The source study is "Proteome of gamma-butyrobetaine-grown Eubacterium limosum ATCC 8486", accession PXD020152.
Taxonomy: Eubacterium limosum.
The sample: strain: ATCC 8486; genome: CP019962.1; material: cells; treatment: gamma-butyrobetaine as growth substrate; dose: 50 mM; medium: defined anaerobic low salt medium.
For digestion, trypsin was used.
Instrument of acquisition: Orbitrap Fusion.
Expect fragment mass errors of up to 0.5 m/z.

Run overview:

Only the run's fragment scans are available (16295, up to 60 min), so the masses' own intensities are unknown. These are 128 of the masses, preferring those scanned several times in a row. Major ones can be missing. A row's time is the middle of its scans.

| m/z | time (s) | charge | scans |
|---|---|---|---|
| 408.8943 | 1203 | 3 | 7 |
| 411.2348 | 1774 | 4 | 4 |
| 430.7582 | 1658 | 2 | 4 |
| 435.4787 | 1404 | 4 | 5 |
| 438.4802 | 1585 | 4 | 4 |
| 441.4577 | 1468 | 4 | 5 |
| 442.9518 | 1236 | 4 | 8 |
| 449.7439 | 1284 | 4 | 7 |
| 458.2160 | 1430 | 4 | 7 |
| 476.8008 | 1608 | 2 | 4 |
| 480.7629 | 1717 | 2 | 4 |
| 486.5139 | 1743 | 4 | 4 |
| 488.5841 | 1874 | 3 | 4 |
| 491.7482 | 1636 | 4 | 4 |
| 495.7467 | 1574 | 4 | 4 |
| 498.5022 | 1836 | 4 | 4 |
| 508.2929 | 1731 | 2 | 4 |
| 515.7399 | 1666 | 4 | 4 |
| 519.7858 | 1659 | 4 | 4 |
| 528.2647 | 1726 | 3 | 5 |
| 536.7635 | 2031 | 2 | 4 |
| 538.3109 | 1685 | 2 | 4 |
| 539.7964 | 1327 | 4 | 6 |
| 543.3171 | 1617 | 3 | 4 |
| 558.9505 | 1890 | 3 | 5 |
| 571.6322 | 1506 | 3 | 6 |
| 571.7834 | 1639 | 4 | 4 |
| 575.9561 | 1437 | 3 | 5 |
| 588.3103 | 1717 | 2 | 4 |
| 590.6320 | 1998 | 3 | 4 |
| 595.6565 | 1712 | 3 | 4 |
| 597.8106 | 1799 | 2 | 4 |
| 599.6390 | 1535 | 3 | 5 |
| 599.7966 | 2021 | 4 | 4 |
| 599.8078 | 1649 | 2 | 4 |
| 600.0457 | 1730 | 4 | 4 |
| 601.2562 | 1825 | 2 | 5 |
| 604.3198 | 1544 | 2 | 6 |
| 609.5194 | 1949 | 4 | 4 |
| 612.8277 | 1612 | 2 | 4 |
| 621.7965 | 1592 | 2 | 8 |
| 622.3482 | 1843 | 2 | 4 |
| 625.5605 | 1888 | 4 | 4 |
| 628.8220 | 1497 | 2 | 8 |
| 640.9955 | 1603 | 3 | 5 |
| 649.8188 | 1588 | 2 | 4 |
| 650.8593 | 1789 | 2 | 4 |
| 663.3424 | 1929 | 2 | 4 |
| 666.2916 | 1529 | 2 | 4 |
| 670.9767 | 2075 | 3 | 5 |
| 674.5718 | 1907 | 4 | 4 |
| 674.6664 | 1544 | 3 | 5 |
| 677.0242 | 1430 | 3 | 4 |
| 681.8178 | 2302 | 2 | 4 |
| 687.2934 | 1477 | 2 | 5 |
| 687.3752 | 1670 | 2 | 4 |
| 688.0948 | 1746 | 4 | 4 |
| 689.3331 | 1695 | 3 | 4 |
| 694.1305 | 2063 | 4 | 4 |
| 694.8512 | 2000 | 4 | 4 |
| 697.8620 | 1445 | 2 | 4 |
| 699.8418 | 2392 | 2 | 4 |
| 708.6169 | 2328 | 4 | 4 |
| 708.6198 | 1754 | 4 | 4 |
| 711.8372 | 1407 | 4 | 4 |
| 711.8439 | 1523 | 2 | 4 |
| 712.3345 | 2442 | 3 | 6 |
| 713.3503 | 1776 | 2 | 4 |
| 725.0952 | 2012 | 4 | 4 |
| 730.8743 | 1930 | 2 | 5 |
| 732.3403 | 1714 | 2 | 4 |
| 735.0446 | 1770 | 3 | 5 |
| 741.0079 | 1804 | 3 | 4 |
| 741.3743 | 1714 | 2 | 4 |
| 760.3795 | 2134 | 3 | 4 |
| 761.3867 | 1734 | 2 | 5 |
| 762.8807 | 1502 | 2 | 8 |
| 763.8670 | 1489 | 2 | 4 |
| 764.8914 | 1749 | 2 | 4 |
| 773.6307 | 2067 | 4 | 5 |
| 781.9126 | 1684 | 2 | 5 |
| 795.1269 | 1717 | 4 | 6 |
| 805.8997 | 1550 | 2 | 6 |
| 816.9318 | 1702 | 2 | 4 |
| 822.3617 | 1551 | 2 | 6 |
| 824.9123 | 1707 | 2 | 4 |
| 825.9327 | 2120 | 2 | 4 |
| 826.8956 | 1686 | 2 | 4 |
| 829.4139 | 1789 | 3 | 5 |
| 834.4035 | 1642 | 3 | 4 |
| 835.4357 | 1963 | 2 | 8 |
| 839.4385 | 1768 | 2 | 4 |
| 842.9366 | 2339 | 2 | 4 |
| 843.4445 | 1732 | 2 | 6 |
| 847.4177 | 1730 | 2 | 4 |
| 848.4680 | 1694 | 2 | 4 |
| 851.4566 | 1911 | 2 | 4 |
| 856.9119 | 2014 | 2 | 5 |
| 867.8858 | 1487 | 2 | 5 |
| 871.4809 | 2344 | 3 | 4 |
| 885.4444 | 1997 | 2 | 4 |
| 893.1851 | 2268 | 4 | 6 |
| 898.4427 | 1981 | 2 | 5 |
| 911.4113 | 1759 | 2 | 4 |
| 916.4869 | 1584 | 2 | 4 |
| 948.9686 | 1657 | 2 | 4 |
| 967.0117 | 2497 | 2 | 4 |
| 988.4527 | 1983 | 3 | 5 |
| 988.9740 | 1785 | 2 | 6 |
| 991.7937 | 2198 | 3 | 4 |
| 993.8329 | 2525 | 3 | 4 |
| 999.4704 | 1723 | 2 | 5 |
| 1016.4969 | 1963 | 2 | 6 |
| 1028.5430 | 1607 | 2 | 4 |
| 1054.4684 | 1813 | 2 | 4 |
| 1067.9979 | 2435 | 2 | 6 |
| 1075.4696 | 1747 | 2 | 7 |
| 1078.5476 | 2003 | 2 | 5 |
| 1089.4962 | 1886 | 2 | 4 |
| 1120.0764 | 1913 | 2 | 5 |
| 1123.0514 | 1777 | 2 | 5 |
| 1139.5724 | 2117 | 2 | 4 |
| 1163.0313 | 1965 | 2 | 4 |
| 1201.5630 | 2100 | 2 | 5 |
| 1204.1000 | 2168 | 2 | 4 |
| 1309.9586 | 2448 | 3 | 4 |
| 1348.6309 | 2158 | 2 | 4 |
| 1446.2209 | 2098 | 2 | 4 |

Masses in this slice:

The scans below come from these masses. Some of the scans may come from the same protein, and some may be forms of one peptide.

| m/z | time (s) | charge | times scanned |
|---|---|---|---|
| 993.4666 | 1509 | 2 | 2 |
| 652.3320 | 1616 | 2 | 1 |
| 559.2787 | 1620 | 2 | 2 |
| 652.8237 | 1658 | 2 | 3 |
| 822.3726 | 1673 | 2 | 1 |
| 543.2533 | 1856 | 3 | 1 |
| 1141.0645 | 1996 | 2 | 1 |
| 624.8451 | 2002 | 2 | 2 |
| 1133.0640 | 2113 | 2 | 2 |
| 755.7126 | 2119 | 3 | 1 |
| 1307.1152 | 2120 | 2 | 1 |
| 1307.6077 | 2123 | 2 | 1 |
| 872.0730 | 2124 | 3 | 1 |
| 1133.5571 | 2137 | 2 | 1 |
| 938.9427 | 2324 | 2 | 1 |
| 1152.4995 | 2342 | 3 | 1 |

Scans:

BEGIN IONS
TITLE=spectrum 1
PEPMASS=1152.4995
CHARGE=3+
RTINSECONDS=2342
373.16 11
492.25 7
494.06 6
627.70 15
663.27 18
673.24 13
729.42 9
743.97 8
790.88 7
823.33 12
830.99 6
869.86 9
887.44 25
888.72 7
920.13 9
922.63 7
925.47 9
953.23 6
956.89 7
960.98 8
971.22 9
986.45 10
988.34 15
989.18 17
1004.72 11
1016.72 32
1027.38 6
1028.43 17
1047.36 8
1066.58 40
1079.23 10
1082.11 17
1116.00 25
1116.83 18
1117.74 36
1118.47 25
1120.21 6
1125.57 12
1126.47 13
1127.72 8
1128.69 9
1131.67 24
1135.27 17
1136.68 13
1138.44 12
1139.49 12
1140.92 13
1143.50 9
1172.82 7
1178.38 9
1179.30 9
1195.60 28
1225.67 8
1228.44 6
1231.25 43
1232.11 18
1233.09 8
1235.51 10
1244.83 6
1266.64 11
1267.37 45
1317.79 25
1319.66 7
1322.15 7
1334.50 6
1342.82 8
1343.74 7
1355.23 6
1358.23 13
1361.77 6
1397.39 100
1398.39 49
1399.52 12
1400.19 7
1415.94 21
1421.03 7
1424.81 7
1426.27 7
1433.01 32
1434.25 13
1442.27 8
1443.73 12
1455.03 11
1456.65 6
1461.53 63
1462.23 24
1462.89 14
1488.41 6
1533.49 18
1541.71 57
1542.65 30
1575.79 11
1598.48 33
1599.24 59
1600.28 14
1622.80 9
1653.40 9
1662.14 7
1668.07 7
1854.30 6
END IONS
Ranked matches:
#1 C(+57.02)VDC(+57.02)GAC(+57.02)TAAC(+57.02)VVGALEMDENWVLTYHPEK [confident, 98%]
From: 4Fe-4S ferredoxin (B2M23_08230, A0AAC9QTU3)
Ion assignments: 373.16 = y3, 492.25 = y4-H2O, 494.06 = y8++, 663.27 = b6, 673.24 = y5, 823.33 = b7, 887.44 = y7, 986.45 = y8, 988.34 = y16++, 1016.72 = y17++, 1116.00 = y19++, 1172.82 = y9, 1195.60 = y20++, 1231.25 = y21++, 1235.51 = b22++, 1266.64 = y22++, 1397.39 = y24++, 1415.94 = y11, 1424.81 = b13, 1433.01 = y25++, 1461.53 = y26++, 1533.49 = b27-H2O++, 1598.48 = y28++

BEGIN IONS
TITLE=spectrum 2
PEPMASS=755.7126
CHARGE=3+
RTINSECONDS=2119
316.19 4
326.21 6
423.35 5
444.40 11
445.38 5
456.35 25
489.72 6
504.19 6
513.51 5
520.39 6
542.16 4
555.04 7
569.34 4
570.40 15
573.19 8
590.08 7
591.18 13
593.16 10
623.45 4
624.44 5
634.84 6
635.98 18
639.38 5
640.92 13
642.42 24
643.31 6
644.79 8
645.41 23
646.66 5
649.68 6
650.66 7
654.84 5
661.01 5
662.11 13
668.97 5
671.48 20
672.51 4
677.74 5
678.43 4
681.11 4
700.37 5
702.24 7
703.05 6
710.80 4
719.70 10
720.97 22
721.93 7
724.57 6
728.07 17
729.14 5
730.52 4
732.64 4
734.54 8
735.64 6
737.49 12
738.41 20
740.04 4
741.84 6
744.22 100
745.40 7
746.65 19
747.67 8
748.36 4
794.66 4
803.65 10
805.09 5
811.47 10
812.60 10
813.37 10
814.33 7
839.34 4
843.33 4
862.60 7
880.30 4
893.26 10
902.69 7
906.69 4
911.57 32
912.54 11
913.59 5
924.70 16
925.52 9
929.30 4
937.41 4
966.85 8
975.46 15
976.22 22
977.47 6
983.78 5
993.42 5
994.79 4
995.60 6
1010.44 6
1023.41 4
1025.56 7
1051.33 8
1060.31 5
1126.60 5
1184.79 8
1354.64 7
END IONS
Ranked matches:
#1 EWPEVGLIAMNNPGDPTPSLK [confident, 99%]
From: Propanediol dehydratase (pduC, A0AAC9QSZ4)
Ion assignments: 316.19 = b2, 444.40 = y4, 456.35 = y9++, 513.51 = y10++, 570.40 = y11++, 624.44 = y6-H2O, 635.98 = y12++, 642.42 = y6, 643.31 = y6 13C, 671.48 = y13++, 728.07 = y14++, 803.65 = b15-H2O++, 811.47 = b7, 813.37 = y16++, 862.60 = y17++, 911.57 = y9, 912.54 = y9 13C, 924.70 = b8, 925.52 = b8 13C, 975.46 = y19++, 995.60 = b9, 1025.56 = y10, 1126.60 = b10, 1354.64 = b12

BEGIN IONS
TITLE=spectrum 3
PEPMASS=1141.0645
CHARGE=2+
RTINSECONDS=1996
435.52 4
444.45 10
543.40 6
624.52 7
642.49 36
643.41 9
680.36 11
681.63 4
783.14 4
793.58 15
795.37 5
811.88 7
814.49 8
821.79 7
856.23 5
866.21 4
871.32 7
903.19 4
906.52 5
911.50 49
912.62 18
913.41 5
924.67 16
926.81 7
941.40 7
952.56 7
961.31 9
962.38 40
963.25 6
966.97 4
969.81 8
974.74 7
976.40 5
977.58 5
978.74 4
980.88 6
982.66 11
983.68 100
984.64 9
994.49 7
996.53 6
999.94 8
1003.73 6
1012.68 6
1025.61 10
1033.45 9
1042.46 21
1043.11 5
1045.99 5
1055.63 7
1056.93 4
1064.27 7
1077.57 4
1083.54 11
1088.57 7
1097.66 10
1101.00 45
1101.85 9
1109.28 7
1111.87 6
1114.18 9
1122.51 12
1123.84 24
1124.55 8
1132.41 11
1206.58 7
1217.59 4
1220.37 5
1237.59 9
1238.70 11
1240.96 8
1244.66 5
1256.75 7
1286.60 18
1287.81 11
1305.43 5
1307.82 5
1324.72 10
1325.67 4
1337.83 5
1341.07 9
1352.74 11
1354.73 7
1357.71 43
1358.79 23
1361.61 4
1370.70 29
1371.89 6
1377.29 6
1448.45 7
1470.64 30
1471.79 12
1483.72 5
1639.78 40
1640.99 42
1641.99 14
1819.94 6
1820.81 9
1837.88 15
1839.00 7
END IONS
Compared with scan 2, the neutral mass is about 16.00 Da heavier. The peaks in common include that scan's b8, y4, y6, y9 and y10. Moved by the same mass, divided by the ion's charge: scan 2's b12 to 1370.70, y19++ to 983.68.
Ranked matches:
#1 EWPEVGLIAM(+15.99)NNPGDPTPSLK [confident, 99%]
From: Propanediol dehydratase (pduC, A0AAC9QSZ4)
Ion assignments: 444.45 = y4, 642.49 = y6, 643.41 = y6 13C, 680.36 = b6-H2O, 793.58 = b7-H2O, 814.49 = y8, 906.52 = b8-H2O, 911.50 = y9, 912.62 = y9 13C, 924.67 = b8, 977.58 = b9-H2O, 978.74 = b9-H2O 13C, 983.68 = y19++, 1025.61 = y10, 1122.51 = y11-NH3, 1124.55 = b10-H2O, 1132.41 = parent-H2O++, 1238.70 = b11-H2O, 1256.75 = b11, 1286.60 = y12, 1352.74 = b12-H2O, 1357.71 = y13, 1358.79 = y13 13C, 1370.70 = b12, 1371.89 = b12 13C, 1470.64 = y14, 1471.79 = y14 13C, 1639.78 = b15, 1819.94 = b17-H2O, 1820.81 = b17-NH3, 1837.88 = b17, 1839.00 = b17 13C

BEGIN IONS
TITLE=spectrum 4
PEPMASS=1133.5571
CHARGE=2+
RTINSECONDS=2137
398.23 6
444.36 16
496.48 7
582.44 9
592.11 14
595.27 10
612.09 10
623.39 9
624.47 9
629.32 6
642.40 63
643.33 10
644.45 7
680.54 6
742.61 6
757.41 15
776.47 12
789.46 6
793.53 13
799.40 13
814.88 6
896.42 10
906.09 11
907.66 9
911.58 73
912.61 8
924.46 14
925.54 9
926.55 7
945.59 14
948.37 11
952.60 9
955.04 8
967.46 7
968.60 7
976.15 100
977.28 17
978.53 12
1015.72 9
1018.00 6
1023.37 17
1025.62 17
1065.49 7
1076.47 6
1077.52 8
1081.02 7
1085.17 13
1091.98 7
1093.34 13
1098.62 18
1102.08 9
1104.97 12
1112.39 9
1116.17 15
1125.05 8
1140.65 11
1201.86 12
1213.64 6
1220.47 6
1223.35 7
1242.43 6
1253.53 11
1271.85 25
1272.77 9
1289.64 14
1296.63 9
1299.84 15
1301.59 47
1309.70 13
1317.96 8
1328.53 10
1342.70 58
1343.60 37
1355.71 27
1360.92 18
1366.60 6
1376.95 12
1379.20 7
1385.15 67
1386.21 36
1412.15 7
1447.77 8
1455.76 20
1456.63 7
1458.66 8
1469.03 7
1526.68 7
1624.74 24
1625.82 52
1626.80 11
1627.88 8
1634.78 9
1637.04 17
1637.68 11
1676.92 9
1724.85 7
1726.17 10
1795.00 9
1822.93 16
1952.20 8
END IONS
Relative to scan 2, this peptide measures about 0.98 Da heavier. The peaks in common include scan 2's b8, y4, y6, y9 and y10.
Ranked matches:
#1 EWPEVGLIAMN(+0.98)NPGDPTPSLK [probable, 90%]
#2 EWPEVGLIAMNN(+0.98)PGDPTPSLK [unlikely, 5%]
From: Propanediol dehydratase (pduC, A0AAC9QSZ4)
Ion assignments, assuming the first: 444.36 = y4, 623.39 = b5-H2O, 642.40 = y6, 643.33 = y6 13C, 757.41 = y7, 793.53 = b7-H2O, 911.58 = y9, 912.61 = y9 13C, 924.46 = b8, 925.54 = b8 13C, 976.15 = y19++, 1025.62 = y10, 1098.62 = a10, 1140.65 = y11, 1213.64 = a11, 1342.70 = y13, 1343.60 = y13 13C, 1355.71 = b12, 1455.76 = y14, 1456.63 = y14 13C, 1624.74 = b15, 1625.82 = y16, 1626.80 = y16 13C, 1724.85 = y17, 1822.93 = b17

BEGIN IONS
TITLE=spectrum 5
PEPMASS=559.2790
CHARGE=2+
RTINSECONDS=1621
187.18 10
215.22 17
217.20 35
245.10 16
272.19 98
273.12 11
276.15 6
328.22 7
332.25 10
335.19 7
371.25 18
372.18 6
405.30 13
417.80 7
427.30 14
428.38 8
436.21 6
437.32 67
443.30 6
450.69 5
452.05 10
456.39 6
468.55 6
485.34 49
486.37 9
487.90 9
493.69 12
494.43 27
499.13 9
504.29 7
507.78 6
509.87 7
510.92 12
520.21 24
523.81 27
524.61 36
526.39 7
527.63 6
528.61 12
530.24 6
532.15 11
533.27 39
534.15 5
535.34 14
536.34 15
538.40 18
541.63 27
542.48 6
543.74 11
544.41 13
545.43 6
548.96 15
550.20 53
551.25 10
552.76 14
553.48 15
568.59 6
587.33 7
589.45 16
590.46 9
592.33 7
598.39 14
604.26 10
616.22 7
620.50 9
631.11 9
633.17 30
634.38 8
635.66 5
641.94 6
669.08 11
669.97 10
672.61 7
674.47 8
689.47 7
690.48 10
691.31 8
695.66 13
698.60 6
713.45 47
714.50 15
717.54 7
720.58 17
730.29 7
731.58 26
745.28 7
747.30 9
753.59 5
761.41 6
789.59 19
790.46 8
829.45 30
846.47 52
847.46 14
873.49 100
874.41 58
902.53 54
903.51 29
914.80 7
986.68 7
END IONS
Ranked matches:
#1 MLC(+57.02)DINVPR [confident, 99%]
From: Propanediol dehydratase (pduC, A0AAC9QSZ4)
Ion assignments: 217.20 = a2, 245.10 = b2, 272.19 = y2, 371.25 = y3, 372.18 = y3 13C, 405.30 = b3, 437.32 = y7++, 485.34 = y4, 486.37 = y4 13C, 520.21 = b4, 550.20 = parent-H2O++, 598.39 = y5, 633.17 = b5, 713.45 = y6, 714.50 = y6 13C, 730.29 = b6-NH3, 747.30 = b6, 829.45 = b7-NH3, 846.47 = b7, 847.46 = b7 13C, 873.49 = y7, 874.41 = y7 13C, 986.68 = y8

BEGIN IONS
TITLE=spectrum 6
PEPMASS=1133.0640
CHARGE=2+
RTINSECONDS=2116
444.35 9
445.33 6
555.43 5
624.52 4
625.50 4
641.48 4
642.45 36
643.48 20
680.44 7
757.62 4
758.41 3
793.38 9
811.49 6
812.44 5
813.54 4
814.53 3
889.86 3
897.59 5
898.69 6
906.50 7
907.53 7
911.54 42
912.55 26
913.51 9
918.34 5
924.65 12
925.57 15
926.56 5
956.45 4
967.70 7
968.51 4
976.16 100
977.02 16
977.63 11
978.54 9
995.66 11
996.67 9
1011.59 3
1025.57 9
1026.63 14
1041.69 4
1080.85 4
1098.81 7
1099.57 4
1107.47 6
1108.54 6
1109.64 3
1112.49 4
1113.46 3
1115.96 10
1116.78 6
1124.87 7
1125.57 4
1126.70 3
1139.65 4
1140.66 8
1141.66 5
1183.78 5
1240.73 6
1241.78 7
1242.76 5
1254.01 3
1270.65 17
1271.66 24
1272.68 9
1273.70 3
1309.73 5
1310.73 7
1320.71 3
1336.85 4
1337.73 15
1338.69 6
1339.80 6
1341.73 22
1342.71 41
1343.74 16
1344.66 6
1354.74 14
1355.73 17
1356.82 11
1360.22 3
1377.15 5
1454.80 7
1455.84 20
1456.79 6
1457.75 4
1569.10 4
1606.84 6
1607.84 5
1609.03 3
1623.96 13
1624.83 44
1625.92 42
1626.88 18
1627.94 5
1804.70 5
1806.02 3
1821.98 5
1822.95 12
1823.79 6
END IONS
Same neutral mass as scan 2, at another charge and at about the same time. Recurring here: that scan's b7, b8, b9, b12, y4, y6, y9 and y10.
Ranked matches:
#1 EWPEVGLIAMNNPGDPTPSLK [confident, 99%]
From: Propanediol dehydratase (pduC, A0AAC9QSZ4)
Ion assignments: 444.35 = y4, 624.52 = y6-H2O, 641.48 = b5, 642.45 = y6, 643.48 = y6 13C, 680.44 = b6-H2O, 757.62 = y7, 793.38 = b7-H2O, 811.49 = b7, 814.53 = y8, 906.50 = b8-H2O, 911.54 = y9, 912.55 = y9 13C, 924.65 = b8, 967.70 = a9, 977.63 = b9-H2O, 995.66 = b9, 996.67 = b9 13C, 1025.57 = y10, 1108.54 = b10-H2O, 1109.64 = b10-H2O 13C, 1139.65 = y11, 1240.73 = b11, 1270.65 = y12, 1337.73 = b12-NH3, 1338.69 = b12-NH3 13C, 1341.73 = y13, 1354.74 = b12, 1454.80 = y14, 1623.96 = b15, 1624.83 = y16, 1625.92 = y16 13C, 1821.98 = b17

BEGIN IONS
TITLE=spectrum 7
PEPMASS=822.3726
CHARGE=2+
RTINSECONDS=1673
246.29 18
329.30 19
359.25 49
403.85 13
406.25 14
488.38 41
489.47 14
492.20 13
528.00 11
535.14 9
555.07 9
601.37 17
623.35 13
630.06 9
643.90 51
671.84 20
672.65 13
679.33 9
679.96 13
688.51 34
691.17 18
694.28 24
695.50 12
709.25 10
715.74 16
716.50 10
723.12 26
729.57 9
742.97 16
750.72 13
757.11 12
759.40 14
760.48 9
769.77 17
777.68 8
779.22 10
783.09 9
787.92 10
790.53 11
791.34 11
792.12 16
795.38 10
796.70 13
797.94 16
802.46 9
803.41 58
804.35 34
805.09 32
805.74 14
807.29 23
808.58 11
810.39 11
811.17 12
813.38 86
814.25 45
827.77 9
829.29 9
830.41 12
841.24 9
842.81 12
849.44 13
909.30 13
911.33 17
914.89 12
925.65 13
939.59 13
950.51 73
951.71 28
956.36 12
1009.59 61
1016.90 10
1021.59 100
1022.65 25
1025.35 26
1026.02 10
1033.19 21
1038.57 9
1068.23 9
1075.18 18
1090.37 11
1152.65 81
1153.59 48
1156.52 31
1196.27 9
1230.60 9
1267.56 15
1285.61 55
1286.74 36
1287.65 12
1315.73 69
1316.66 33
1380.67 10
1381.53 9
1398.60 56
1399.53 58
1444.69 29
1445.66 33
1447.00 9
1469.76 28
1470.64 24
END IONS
Ranked matches:
#1 AQEYMAM(+15.99)DSLEIAR [confident, 99%]
From: Propanediol dehydratase (pduC, A0AAC9QSZ4)
Ion assignments: 246.29 = y2, 329.30 = b3, 359.25 = y3, 488.38 = y4, 489.47 = y4 13C, 492.20 = b4, 601.37 = y5, 623.35 = b5, 688.51 = y6, 694.28 = b6, 723.12 = y12++, 803.41 = y7, 804.35 = y7 13C, 813.38 = parent-H2O++, 950.51 = y8, 951.71 = y8 13C, 956.36 = b8, 1021.59 = y9, 1022.65 = y9 13C, 1152.65 = y10, 1153.59 = y10 13C, 1156.52 = b10, 1267.56 = b11-H2O, 1285.61 = b11, 1286.74 = b11 13C, 1315.73 = y11, 1316.66 = y11 13C, 1380.67 = b12-H2O, 1381.53 = b12-H2O 13C, 1398.60 = b12, 1399.53 = b12 13C, 1444.69 = y12, 1469.76 = b13, 1470.64 = b13 13C

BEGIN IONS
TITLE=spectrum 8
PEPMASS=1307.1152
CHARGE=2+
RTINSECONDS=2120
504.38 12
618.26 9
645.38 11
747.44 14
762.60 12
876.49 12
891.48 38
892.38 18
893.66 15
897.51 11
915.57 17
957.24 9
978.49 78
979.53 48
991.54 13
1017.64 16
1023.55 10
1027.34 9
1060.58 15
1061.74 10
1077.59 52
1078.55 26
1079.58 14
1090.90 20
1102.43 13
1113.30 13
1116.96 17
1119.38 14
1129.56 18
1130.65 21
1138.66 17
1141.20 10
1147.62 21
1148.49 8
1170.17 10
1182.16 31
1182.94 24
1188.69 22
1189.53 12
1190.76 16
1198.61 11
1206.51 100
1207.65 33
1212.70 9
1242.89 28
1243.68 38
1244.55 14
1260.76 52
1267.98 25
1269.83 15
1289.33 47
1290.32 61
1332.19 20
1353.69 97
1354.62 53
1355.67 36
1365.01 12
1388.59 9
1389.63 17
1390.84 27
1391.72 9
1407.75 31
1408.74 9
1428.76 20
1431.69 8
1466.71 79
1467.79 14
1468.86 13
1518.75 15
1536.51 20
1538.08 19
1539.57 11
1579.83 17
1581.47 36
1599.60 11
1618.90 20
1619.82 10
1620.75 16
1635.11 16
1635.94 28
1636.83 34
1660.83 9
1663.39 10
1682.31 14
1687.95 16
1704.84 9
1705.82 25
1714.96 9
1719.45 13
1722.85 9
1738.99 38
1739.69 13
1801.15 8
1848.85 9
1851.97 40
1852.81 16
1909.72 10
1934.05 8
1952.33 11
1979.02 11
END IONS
Ranked matches:
#1 AFVDDDVNGTLLFEVSGSEDNIEK [confident, 99%]
From: 4Fe-4S ferredoxin (B2M23_08230, A0AAC9QTU3)
Ion assignments: 618.26 = y5, 645.38 = b6-H2O, 747.44 = y6, 876.49 = b8, 891.48 = y8, 892.38 = y8 13C, 978.49 = y9, 979.53 = y9 13C, 1060.58 = y10-NH3, 1061.74 = y10-NH3 13C, 1077.59 = y10, 1078.55 = y10 13C, 1129.56 = b11-H2O, 1130.65 = b11-NH3, 1147.62 = b11, 1148.49 = b11 13C, 1206.51 = y11, 1207.65 = y11 13C, 1243.68 = b12-NH3, 1244.55 = b12-NH3 13C, 1260.76 = b12, 1353.69 = y12, 1354.62 = y12 13C, 1407.75 = b13, 1408.74 = b13 13C, 1466.71 = y13, 1467.79 = y13 13C, 1518.75 = b14-H2O, 1579.83 = y14, 1618.90 = b15-NH3, 1619.82 = b15-NH3 13C, 1635.94 = b15, 1636.83 = b15 13C, 1704.84 = b16-H2O, 1705.82 = b16-NH3, 1722.85 = b16, 1848.85 = b18-H2O, 1851.97 = y17, 1852.81 = y17 13C, 1934.05 = y18-NH3, 1979.02 = b19-NH3

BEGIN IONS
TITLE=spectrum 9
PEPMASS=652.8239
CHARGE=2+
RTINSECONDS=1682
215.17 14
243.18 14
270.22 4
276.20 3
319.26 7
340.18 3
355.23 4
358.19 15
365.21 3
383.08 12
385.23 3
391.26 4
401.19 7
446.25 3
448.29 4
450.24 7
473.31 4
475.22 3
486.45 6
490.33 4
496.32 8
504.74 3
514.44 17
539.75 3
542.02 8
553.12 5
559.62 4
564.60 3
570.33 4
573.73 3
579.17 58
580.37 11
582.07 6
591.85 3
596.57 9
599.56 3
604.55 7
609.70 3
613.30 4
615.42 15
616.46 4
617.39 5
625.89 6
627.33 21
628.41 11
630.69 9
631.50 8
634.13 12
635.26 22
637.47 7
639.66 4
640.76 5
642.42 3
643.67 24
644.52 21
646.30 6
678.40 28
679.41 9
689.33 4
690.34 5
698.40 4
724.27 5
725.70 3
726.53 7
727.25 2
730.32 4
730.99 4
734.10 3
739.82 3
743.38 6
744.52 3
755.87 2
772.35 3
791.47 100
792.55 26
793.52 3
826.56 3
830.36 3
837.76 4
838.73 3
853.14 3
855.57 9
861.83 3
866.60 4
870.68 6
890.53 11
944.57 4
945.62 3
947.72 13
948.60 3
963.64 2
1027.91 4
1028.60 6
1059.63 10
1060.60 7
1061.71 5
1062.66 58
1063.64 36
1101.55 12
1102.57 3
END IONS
Ranked matches:
#1 IEN(+0.98)GVIVEMDGK [confident, 99%]
From: Propanediol dehydratase (pduC, A0AAC9QSZ4)
Ion assignments: 215.17 = a2, 243.18 = b2, 319.26 = y3, 340.18 = b3-H2O, 358.19 = b3, 450.24 = y4, 496.32 = b5-H2O, 514.44 = b5, 579.17 = y5, 580.37 = y5 13C, 596.57 = y11++, 627.33 = b6, 628.41 = b6 13C, 678.40 = y6, 679.41 = y6 13C, 726.53 = b7, 791.47 = y7, 792.55 = y7 13C, 855.57 = b8, 890.53 = y8, 947.72 = y9, 948.60 = y9 13C, 1062.66 = y10, 1063.64 = y10 13C, 1101.55 = b10, 1102.57 = b10 13C

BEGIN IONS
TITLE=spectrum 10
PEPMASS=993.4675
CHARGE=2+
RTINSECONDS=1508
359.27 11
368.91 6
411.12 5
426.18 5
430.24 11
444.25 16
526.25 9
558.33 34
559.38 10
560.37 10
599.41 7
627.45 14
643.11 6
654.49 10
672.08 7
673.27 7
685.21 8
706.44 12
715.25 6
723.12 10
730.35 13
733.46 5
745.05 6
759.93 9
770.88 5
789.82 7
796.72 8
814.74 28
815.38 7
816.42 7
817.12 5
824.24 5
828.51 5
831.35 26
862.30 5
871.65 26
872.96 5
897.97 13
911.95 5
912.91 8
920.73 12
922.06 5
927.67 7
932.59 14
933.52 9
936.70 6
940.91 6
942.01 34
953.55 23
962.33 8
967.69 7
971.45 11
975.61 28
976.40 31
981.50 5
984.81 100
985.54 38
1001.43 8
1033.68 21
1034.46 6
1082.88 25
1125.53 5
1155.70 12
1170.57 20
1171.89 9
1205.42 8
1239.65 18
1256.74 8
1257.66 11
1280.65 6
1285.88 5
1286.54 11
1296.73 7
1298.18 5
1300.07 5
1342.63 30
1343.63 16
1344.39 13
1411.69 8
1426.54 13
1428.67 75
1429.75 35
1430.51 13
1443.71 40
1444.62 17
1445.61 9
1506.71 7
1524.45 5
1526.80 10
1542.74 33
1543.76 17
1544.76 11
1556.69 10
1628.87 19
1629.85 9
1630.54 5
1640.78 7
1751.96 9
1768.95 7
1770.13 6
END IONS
Ranked matches:
#1 NMLALTGDHTTTGDNPEAK [probable, 90%]
#2 TEKAQEYMAMDSLEIAR [unlikely, 5%]
Ion assignments, assuming the first: 359.27 = b3, 426.18 = y4-H2O, 430.24 = b4, 444.25 = y4, 526.25 = b5-NH3, 558.33 = y5, 559.38 = y5 13C, 627.45 = b6-NH3, 672.08 = y13++, 673.27 = y6, 730.35 = y7, 816.42 = b8, 831.35 = y8, 932.59 = y9, 933.52 = y9 13C, 953.55 = b9, 984.81 = parent-H2O++, 1155.70 = b11, 1170.57 = y11, 1239.65 = b12-NH3, 1256.74 = b12, 1296.73 = b13-NH3, 1342.63 = y13, 1343.63 = y13 13C, 1411.69 = b14-NH3, 1428.67 = b14, 1429.75 = b14 13C, 1443.71 = y14, 1444.62 = y14 13C, 1542.74 = b15, 1543.76 = b15 13C, 1556.69 = y15, 1768.95 = b17, 1770.13 = b17 13C

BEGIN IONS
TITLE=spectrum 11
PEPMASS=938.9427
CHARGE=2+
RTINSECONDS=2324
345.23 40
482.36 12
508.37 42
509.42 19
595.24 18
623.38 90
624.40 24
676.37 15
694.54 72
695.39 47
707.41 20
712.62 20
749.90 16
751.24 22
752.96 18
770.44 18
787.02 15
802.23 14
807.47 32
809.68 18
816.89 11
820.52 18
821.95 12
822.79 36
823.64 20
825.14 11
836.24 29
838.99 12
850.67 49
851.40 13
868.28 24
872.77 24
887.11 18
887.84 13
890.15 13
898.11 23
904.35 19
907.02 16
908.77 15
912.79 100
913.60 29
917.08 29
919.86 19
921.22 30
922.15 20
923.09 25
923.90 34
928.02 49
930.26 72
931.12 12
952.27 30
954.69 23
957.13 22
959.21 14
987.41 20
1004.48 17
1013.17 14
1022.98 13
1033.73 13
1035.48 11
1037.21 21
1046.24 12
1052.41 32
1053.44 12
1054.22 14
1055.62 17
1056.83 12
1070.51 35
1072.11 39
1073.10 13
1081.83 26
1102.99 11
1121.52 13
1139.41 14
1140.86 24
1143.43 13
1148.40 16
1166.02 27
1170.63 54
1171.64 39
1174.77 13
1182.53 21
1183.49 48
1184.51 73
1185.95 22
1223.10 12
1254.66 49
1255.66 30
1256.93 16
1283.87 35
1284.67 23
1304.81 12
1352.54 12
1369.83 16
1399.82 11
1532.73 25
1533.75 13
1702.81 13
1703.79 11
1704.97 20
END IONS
Ranked matches:
#1 AEFDMLDTFIAN(+0.98)YGIR [confident, 99%]
From: Propanediol dehydratase (pduC, A0AAC9QSZ4)
Ion assignments: 345.23 = y3, 508.37 = y4, 509.42 = y4 13C, 623.38 = y5, 624.40 = y5 13C, 676.37 = y6-H2O, 694.54 = y6, 707.41 = b6, 807.47 = y7, 838.99 = y14++, 930.26 = parent-H2O++, 954.69 = y8, 1055.62 = y9, 1070.51 = b9, 1170.63 = y10, 1171.64 = y10 13C, 1183.49 = b10, 1254.66 = b11, 1255.66 = b11 13C, 1283.87 = y11, 1352.54 = b12-NH3, 1532.73 = b13, 1533.75 = b13 13C, 1702.81 = b15, 1703.79 = b15 13C

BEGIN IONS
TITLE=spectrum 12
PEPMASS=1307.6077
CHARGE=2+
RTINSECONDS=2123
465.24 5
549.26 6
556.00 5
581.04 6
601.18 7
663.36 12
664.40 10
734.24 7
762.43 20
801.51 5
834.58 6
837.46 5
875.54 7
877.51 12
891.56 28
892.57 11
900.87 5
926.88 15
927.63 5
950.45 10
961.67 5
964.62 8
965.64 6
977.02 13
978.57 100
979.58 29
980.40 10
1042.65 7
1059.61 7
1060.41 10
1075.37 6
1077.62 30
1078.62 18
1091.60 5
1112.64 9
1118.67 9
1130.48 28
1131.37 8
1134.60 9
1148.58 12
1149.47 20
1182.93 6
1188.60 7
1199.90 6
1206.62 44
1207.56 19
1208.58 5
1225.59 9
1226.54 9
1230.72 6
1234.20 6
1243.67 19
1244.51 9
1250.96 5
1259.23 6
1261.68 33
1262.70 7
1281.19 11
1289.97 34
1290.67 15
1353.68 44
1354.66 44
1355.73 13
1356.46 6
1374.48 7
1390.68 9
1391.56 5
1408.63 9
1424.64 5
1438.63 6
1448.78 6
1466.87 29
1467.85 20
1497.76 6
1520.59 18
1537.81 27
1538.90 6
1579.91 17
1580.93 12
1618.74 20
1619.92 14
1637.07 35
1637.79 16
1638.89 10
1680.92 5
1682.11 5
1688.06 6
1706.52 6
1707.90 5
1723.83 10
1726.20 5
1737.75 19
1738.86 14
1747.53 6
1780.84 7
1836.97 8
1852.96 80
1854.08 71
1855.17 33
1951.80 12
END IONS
Relative to scan 8, the neutral mass is about 0.99 Da heavier. Recurring here: that scan's y8, y9, y10, y11, y12, y13 and y14.
Ranked matches:
#1 AFVDDDVN(+0.98)GTLLFEVSGSEDNIEK [confident, 98%]
From: 4Fe-4S ferredoxin (B2M23_08230, A0AAC9QTU3)
Ion assignments: 663.36 = b6, 762.43 = b7, 834.58 = y7, 877.51 = b8, 891.56 = y8, 892.57 = y8 13C, 978.57 = y9, 979.58 = y9 13C, 1059.61 = y10-H2O, 1077.62 = y10, 1078.62 = y10 13C, 1091.60 = y20++, 1130.48 = b11-H2O, 1131.37 = b11-H2O 13C, 1148.58 = b11, 1188.60 = y11-H2O, 1206.62 = y11, 1207.56 = y11 13C, 1243.67 = b12-H2O, 1244.51 = b12-H2O 13C, 1261.68 = b12, 1262.70 = b12 13C, 1353.68 = y12, 1354.66 = y12 13C, 1390.68 = b13-H2O, 1391.56 = b13-H2O 13C, 1408.63 = b13, 1448.78 = y13-H2O, 1466.87 = y13, 1467.85 = y13 13C, 1537.81 = b14, 1538.90 = b14 13C, 1579.91 = y14, 1580.93 = y14 13C, 1680.92 = y15, 1682.11 = y15 13C, 1723.83 = b16, 1780.84 = b17, 1852.96 = y17, 1854.08 = y17 13C

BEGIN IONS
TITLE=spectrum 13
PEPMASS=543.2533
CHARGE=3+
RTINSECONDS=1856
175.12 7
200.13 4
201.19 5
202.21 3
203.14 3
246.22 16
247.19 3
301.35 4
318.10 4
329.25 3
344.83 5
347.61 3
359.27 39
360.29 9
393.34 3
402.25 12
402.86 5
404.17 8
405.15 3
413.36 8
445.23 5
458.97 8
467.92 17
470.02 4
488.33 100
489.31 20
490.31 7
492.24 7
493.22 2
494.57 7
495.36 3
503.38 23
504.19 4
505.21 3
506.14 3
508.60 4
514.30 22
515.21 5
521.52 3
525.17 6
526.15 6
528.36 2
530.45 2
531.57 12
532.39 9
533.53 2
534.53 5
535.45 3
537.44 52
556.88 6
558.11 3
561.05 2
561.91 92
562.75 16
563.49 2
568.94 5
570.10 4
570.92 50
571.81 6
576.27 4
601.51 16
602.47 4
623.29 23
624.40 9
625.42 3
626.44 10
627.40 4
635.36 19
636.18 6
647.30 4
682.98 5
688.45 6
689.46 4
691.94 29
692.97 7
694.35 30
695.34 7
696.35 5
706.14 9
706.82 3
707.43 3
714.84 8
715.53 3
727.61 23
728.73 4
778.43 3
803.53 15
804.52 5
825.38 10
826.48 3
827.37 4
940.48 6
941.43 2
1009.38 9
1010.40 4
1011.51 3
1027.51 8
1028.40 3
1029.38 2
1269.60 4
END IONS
Relative to scan 7, the neutral mass is about 15.99 Da lighter. Shared peaks include that scan's b5, b6, y2, y3, y4, y5, y6 and y7. Moved by the same mass, divided by the ion's charge: scan 7's b8 to 940.48, b11 to 1269.60, y12++ to 714.84.
Ranked matches:
#1 AQEYMAMDSLEIAR [confident, 99%]
From: Propanediol dehydratase (pduC, A0AAC9QSZ4)
Ion assignments: 175.12 = y1, 200.13 = b2, 246.22 = y2, 329.25 = b3, 359.27 = y3, 360.29 = y3 13C, 402.25 = y7++, 404.17 = b7-H2O++, 413.36 = b7++, 458.97 = y8-H2O++, 467.92 = y8++, 488.33 = y4, 489.31 = y4 13C, 492.24 = b4, 493.22 = b4 13C, 503.38 = y9++, 514.30 = b9++, 537.44 = parent-H2O+++, 561.91 = b10-H2O++, 568.94 = y10++, 570.92 = b10++, 601.51 = y5, 602.47 = y5 13C, 623.29 = b5, 624.40 = b5 13C, 626.44 = b11-H2O++, 635.36 = b11++, 688.45 = y6, 691.94 = b12++, 694.35 = b6, 695.34 = b6 13C, 714.84 = y12++, 727.61 = b13++, 803.53 = y7, 804.52 = y7 13C, 825.38 = b7, 826.48 = b7 13C, 940.48 = b8, 941.43 = b8 13C, 1009.38 = b9-H2O, 1027.51 = b9, 1028.40 = b9 13C, 1269.60 = b11

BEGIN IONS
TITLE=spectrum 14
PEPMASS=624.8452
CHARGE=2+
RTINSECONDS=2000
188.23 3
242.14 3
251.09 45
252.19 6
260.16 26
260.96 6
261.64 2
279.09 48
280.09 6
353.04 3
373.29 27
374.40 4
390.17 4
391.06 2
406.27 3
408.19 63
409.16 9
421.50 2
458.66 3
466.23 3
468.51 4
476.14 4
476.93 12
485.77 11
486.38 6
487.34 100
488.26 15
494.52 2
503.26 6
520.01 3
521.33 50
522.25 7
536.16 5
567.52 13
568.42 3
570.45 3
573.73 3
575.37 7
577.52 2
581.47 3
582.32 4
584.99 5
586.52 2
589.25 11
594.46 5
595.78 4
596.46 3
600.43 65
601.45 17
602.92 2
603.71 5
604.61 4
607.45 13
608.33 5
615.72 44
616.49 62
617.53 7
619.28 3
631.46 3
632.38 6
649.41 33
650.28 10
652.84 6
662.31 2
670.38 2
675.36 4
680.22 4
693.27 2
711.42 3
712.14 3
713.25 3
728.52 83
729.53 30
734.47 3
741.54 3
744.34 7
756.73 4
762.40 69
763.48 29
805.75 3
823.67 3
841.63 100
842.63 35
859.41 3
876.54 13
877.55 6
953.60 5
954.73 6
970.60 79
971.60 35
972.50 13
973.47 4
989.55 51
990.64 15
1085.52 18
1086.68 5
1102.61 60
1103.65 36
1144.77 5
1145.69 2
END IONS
Ranked matches:
#1 DYELQLNILK [confident, 99%]
From: 4Fe-4S ferredoxin (B2M23_08230, A0AAC9QTU3)
Ion assignments: 251.09 = a2, 260.16 = y2, 279.09 = b2, 373.29 = y3, 374.40 = y3 13C, 390.17 = b3-H2O, 408.19 = b3, 409.16 = b3 13C, 476.93 = y8-H2O++, 485.77 = y8++, 487.34 = y4, 488.26 = y4 13C, 503.26 = b4-H2O, 521.33 = b4, 522.25 = b4 13C, 567.52 = y9++, 600.43 = y5, 601.45 = y5 13C, 615.72 = parent-H2O++, 632.38 = b5-NH3, 649.41 = b5, 650.28 = b5 13C, 728.52 = y6, 729.53 = y6 13C, 744.34 = b6-H2O, 762.40 = b6, 763.48 = b6 13C, 841.63 = y7, 842.63 = y7 13C, 859.41 = b7-NH3, 876.54 = b7, 877.55 = b7 13C, 953.60 = y8-NH3, 970.60 = y8, 971.60 = y8 13C, 989.55 = b8, 990.64 = b8 13C, 1085.52 = b9-NH3, 1086.68 = b9-NH3 13C, 1102.61 = b9, 1103.65 = b9 13C

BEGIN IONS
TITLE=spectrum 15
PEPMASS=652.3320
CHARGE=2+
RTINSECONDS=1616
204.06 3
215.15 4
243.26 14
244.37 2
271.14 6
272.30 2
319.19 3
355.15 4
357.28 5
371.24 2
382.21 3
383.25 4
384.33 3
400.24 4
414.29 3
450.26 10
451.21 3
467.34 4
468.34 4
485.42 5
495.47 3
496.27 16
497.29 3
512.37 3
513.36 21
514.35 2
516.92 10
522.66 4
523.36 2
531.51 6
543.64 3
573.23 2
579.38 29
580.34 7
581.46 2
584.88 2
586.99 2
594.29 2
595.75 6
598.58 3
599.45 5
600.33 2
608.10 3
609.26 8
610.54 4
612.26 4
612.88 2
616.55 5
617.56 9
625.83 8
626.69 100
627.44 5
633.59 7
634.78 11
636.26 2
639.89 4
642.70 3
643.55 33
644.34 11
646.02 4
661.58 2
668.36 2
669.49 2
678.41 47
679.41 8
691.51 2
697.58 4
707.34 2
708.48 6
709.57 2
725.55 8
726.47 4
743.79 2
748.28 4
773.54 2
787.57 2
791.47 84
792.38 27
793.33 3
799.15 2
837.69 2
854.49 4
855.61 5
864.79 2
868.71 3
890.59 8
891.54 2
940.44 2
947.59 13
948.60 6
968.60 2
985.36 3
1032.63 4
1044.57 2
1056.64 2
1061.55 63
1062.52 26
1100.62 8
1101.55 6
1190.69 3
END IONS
Against scan 9, this peptide measures about 0.98 Da lighter. Shared peaks include scan 9's b2, y3, y4, y5, y6, y7, y8 and y9.
Ranked matches:
#1 IENGVIVEMDGK [confident, 99%]
From: Propanediol dehydratase (pduC, A0AAC9QSZ4)
Ion assignments: 215.15 = a2, 243.26 = b2, 319.19 = y3, 357.28 = b3, 414.29 = b4, 450.26 = y4, 451.21 = y4 13C, 485.42 = a5, 496.27 = b5-NH3, 497.29 = b5-NH3 13C, 513.36 = b5, 514.35 = b5 13C, 579.38 = y5, 580.34 = y5 13C, 643.55 = parent-H2O++, 678.41 = y6, 679.41 = y6 13C, 708.48 = b7-NH3, 709.57 = b7-NH3 13C, 725.55 = b7, 726.47 = b7 13C, 773.54 = y7-H2O, 791.47 = y7, 792.38 = y7 13C, 854.49 = b8, 890.59 = y8, 891.54 = y8 13C, 947.59 = y9, 948.60 = y9 13C, 968.60 = b9-NH3, 1044.57 = y10-NH3, 1061.55 = y10, 1062.52 = y10 13C, 1100.62 = b10, 1101.55 = b10 13C, 1190.69 = y11

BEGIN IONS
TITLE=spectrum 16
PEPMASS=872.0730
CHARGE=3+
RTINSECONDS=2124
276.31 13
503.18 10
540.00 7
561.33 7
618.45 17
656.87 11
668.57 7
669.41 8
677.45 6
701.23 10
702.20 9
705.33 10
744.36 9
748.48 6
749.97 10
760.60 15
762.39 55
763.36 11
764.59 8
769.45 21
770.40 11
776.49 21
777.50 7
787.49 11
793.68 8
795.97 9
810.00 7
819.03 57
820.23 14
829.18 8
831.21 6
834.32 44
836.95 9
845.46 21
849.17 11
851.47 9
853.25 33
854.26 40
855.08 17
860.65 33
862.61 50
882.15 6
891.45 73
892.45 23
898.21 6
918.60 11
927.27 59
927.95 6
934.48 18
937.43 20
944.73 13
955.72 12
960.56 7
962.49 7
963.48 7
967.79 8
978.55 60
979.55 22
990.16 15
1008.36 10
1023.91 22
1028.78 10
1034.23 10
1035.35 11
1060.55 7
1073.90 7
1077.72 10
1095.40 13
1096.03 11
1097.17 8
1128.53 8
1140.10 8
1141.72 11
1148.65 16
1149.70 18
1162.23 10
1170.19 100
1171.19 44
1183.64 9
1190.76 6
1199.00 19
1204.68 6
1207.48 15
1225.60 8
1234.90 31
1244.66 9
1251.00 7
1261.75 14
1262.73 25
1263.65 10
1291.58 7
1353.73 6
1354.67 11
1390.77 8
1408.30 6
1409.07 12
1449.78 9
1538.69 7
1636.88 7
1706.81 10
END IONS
The same neutral mass as scan 12, in a different charge state and at about the same time. Recurring here: that scan's b7, b11, b12, y7, y8, y9, y10 and y12.
Ranked matches:
#1 AFVDDDVN(+0.98)GTLLFEVSGSEDNIEK [probable, 90%]
From: 4Fe-4S ferredoxin (B2M23_08230, A0AAC9QTU3)
Ion assignments: 276.31 = y2, 618.45 = y5, 668.57 = y12-H2O++, 677.45 = y12++, 744.36 = b7-H2O, 760.60 = b14-H2O++, 762.39 = b7, 763.36 = b7 13C, 769.45 = b14++, 810.00 = b15-H2O++, 819.03 = b15++, 834.32 = y7, 860.65 = y16-H2O++, 862.61 = b16++, 882.15 = b17-H2O++, 891.45 = y8, 892.45 = y8 13C, 927.27 = y17++, 934.48 = b9, 960.56 = y9-H2O, 978.55 = y9, 979.55 = y9 13C, 990.16 = b19-H2O++, 1034.23 = y19++, 1035.35 = b10, 1060.55 = y10-NH3, 1077.72 = y10, 1140.10 = y21-H2O++, 1148.65 = b11, 1170.19 = b22++, 1199.00 = y22++, 1225.60 = b23-H2O++, 1234.90 = b23++, 1244.66 = b12-NH3, 1261.75 = b12, 1353.73 = y12, 1449.78 = y13-NH3, 1636.88 = b15

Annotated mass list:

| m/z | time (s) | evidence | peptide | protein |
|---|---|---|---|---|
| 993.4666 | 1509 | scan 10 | NMLALTGDHTTTGDNPEAK | - |
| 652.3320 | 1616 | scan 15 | IENGVIVEMDGK | pduC |
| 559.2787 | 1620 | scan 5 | MLC(+57.02)DINVPR | pduC |
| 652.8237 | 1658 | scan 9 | IEN(+0.98)GVIVEMDGK | pduC |
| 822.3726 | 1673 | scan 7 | AQEYMAM(+15.99)DSLEIAR | pduC |
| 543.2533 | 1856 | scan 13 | AQEYMAMDSLEIAR | pduC |
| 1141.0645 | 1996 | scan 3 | EWPEVGLIAM(+15.99)NNPGDPTPSLK | pduC |
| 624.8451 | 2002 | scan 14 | DYELQLNILK | 4Fe-4S ferredoxin (A0AAC9QTU3) |
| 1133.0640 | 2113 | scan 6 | EWPEVGLIAMNNPGDPTPSLK | pduC |
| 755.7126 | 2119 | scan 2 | EWPEVGLIAMNNPGDPTPSLK | pduC |
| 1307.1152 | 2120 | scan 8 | AFVDDDVNGTLLFEVSGSEDNIEK | 4Fe-4S ferredoxin (A0AAC9QTU3) |
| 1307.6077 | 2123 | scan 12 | AFVDDDVN(+0.98)GTLLFEVSGSEDNIEK | 4Fe-4S ferredoxin (A0AAC9QTU3) |
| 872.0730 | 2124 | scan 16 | AFVDDDVN(+0.98)GTLLFEVSGSEDNIEK | 4Fe-4S ferredoxin (A0AAC9QTU3) |
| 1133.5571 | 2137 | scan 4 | EWPEVGLIAMN(+0.98)NPGDPTPSLK (site uncertain) | pduC |
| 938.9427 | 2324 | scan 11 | AEFDMLDTFIAN(+0.98)YGIR | pduC |
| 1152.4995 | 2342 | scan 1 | C(+57.02)VDC(+57.02)GAC(+57.02)TAAC(+57.02)VVGALEMDENWVLTYHPEK | 4Fe-4S ferredoxin (A0AAC9QTU3) |

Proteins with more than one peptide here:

- Scans 1, 8, 12, 14 and 16: 3 peptides of 4Fe-4S ferredoxin (B2M23_08230, A0AAC9QTU3). These scans cover residues 25-58 and 84-113 of its 133 residues.
- Scans 2, 3, 4, 5, 6, 7, 9, 11, 13 and 15: 5 peptides of Propanediol dehydratase (pduC, A0AAC9QSZ4). These scans cover residues 22-54, 57-72 and 76-98 of its 552 residues.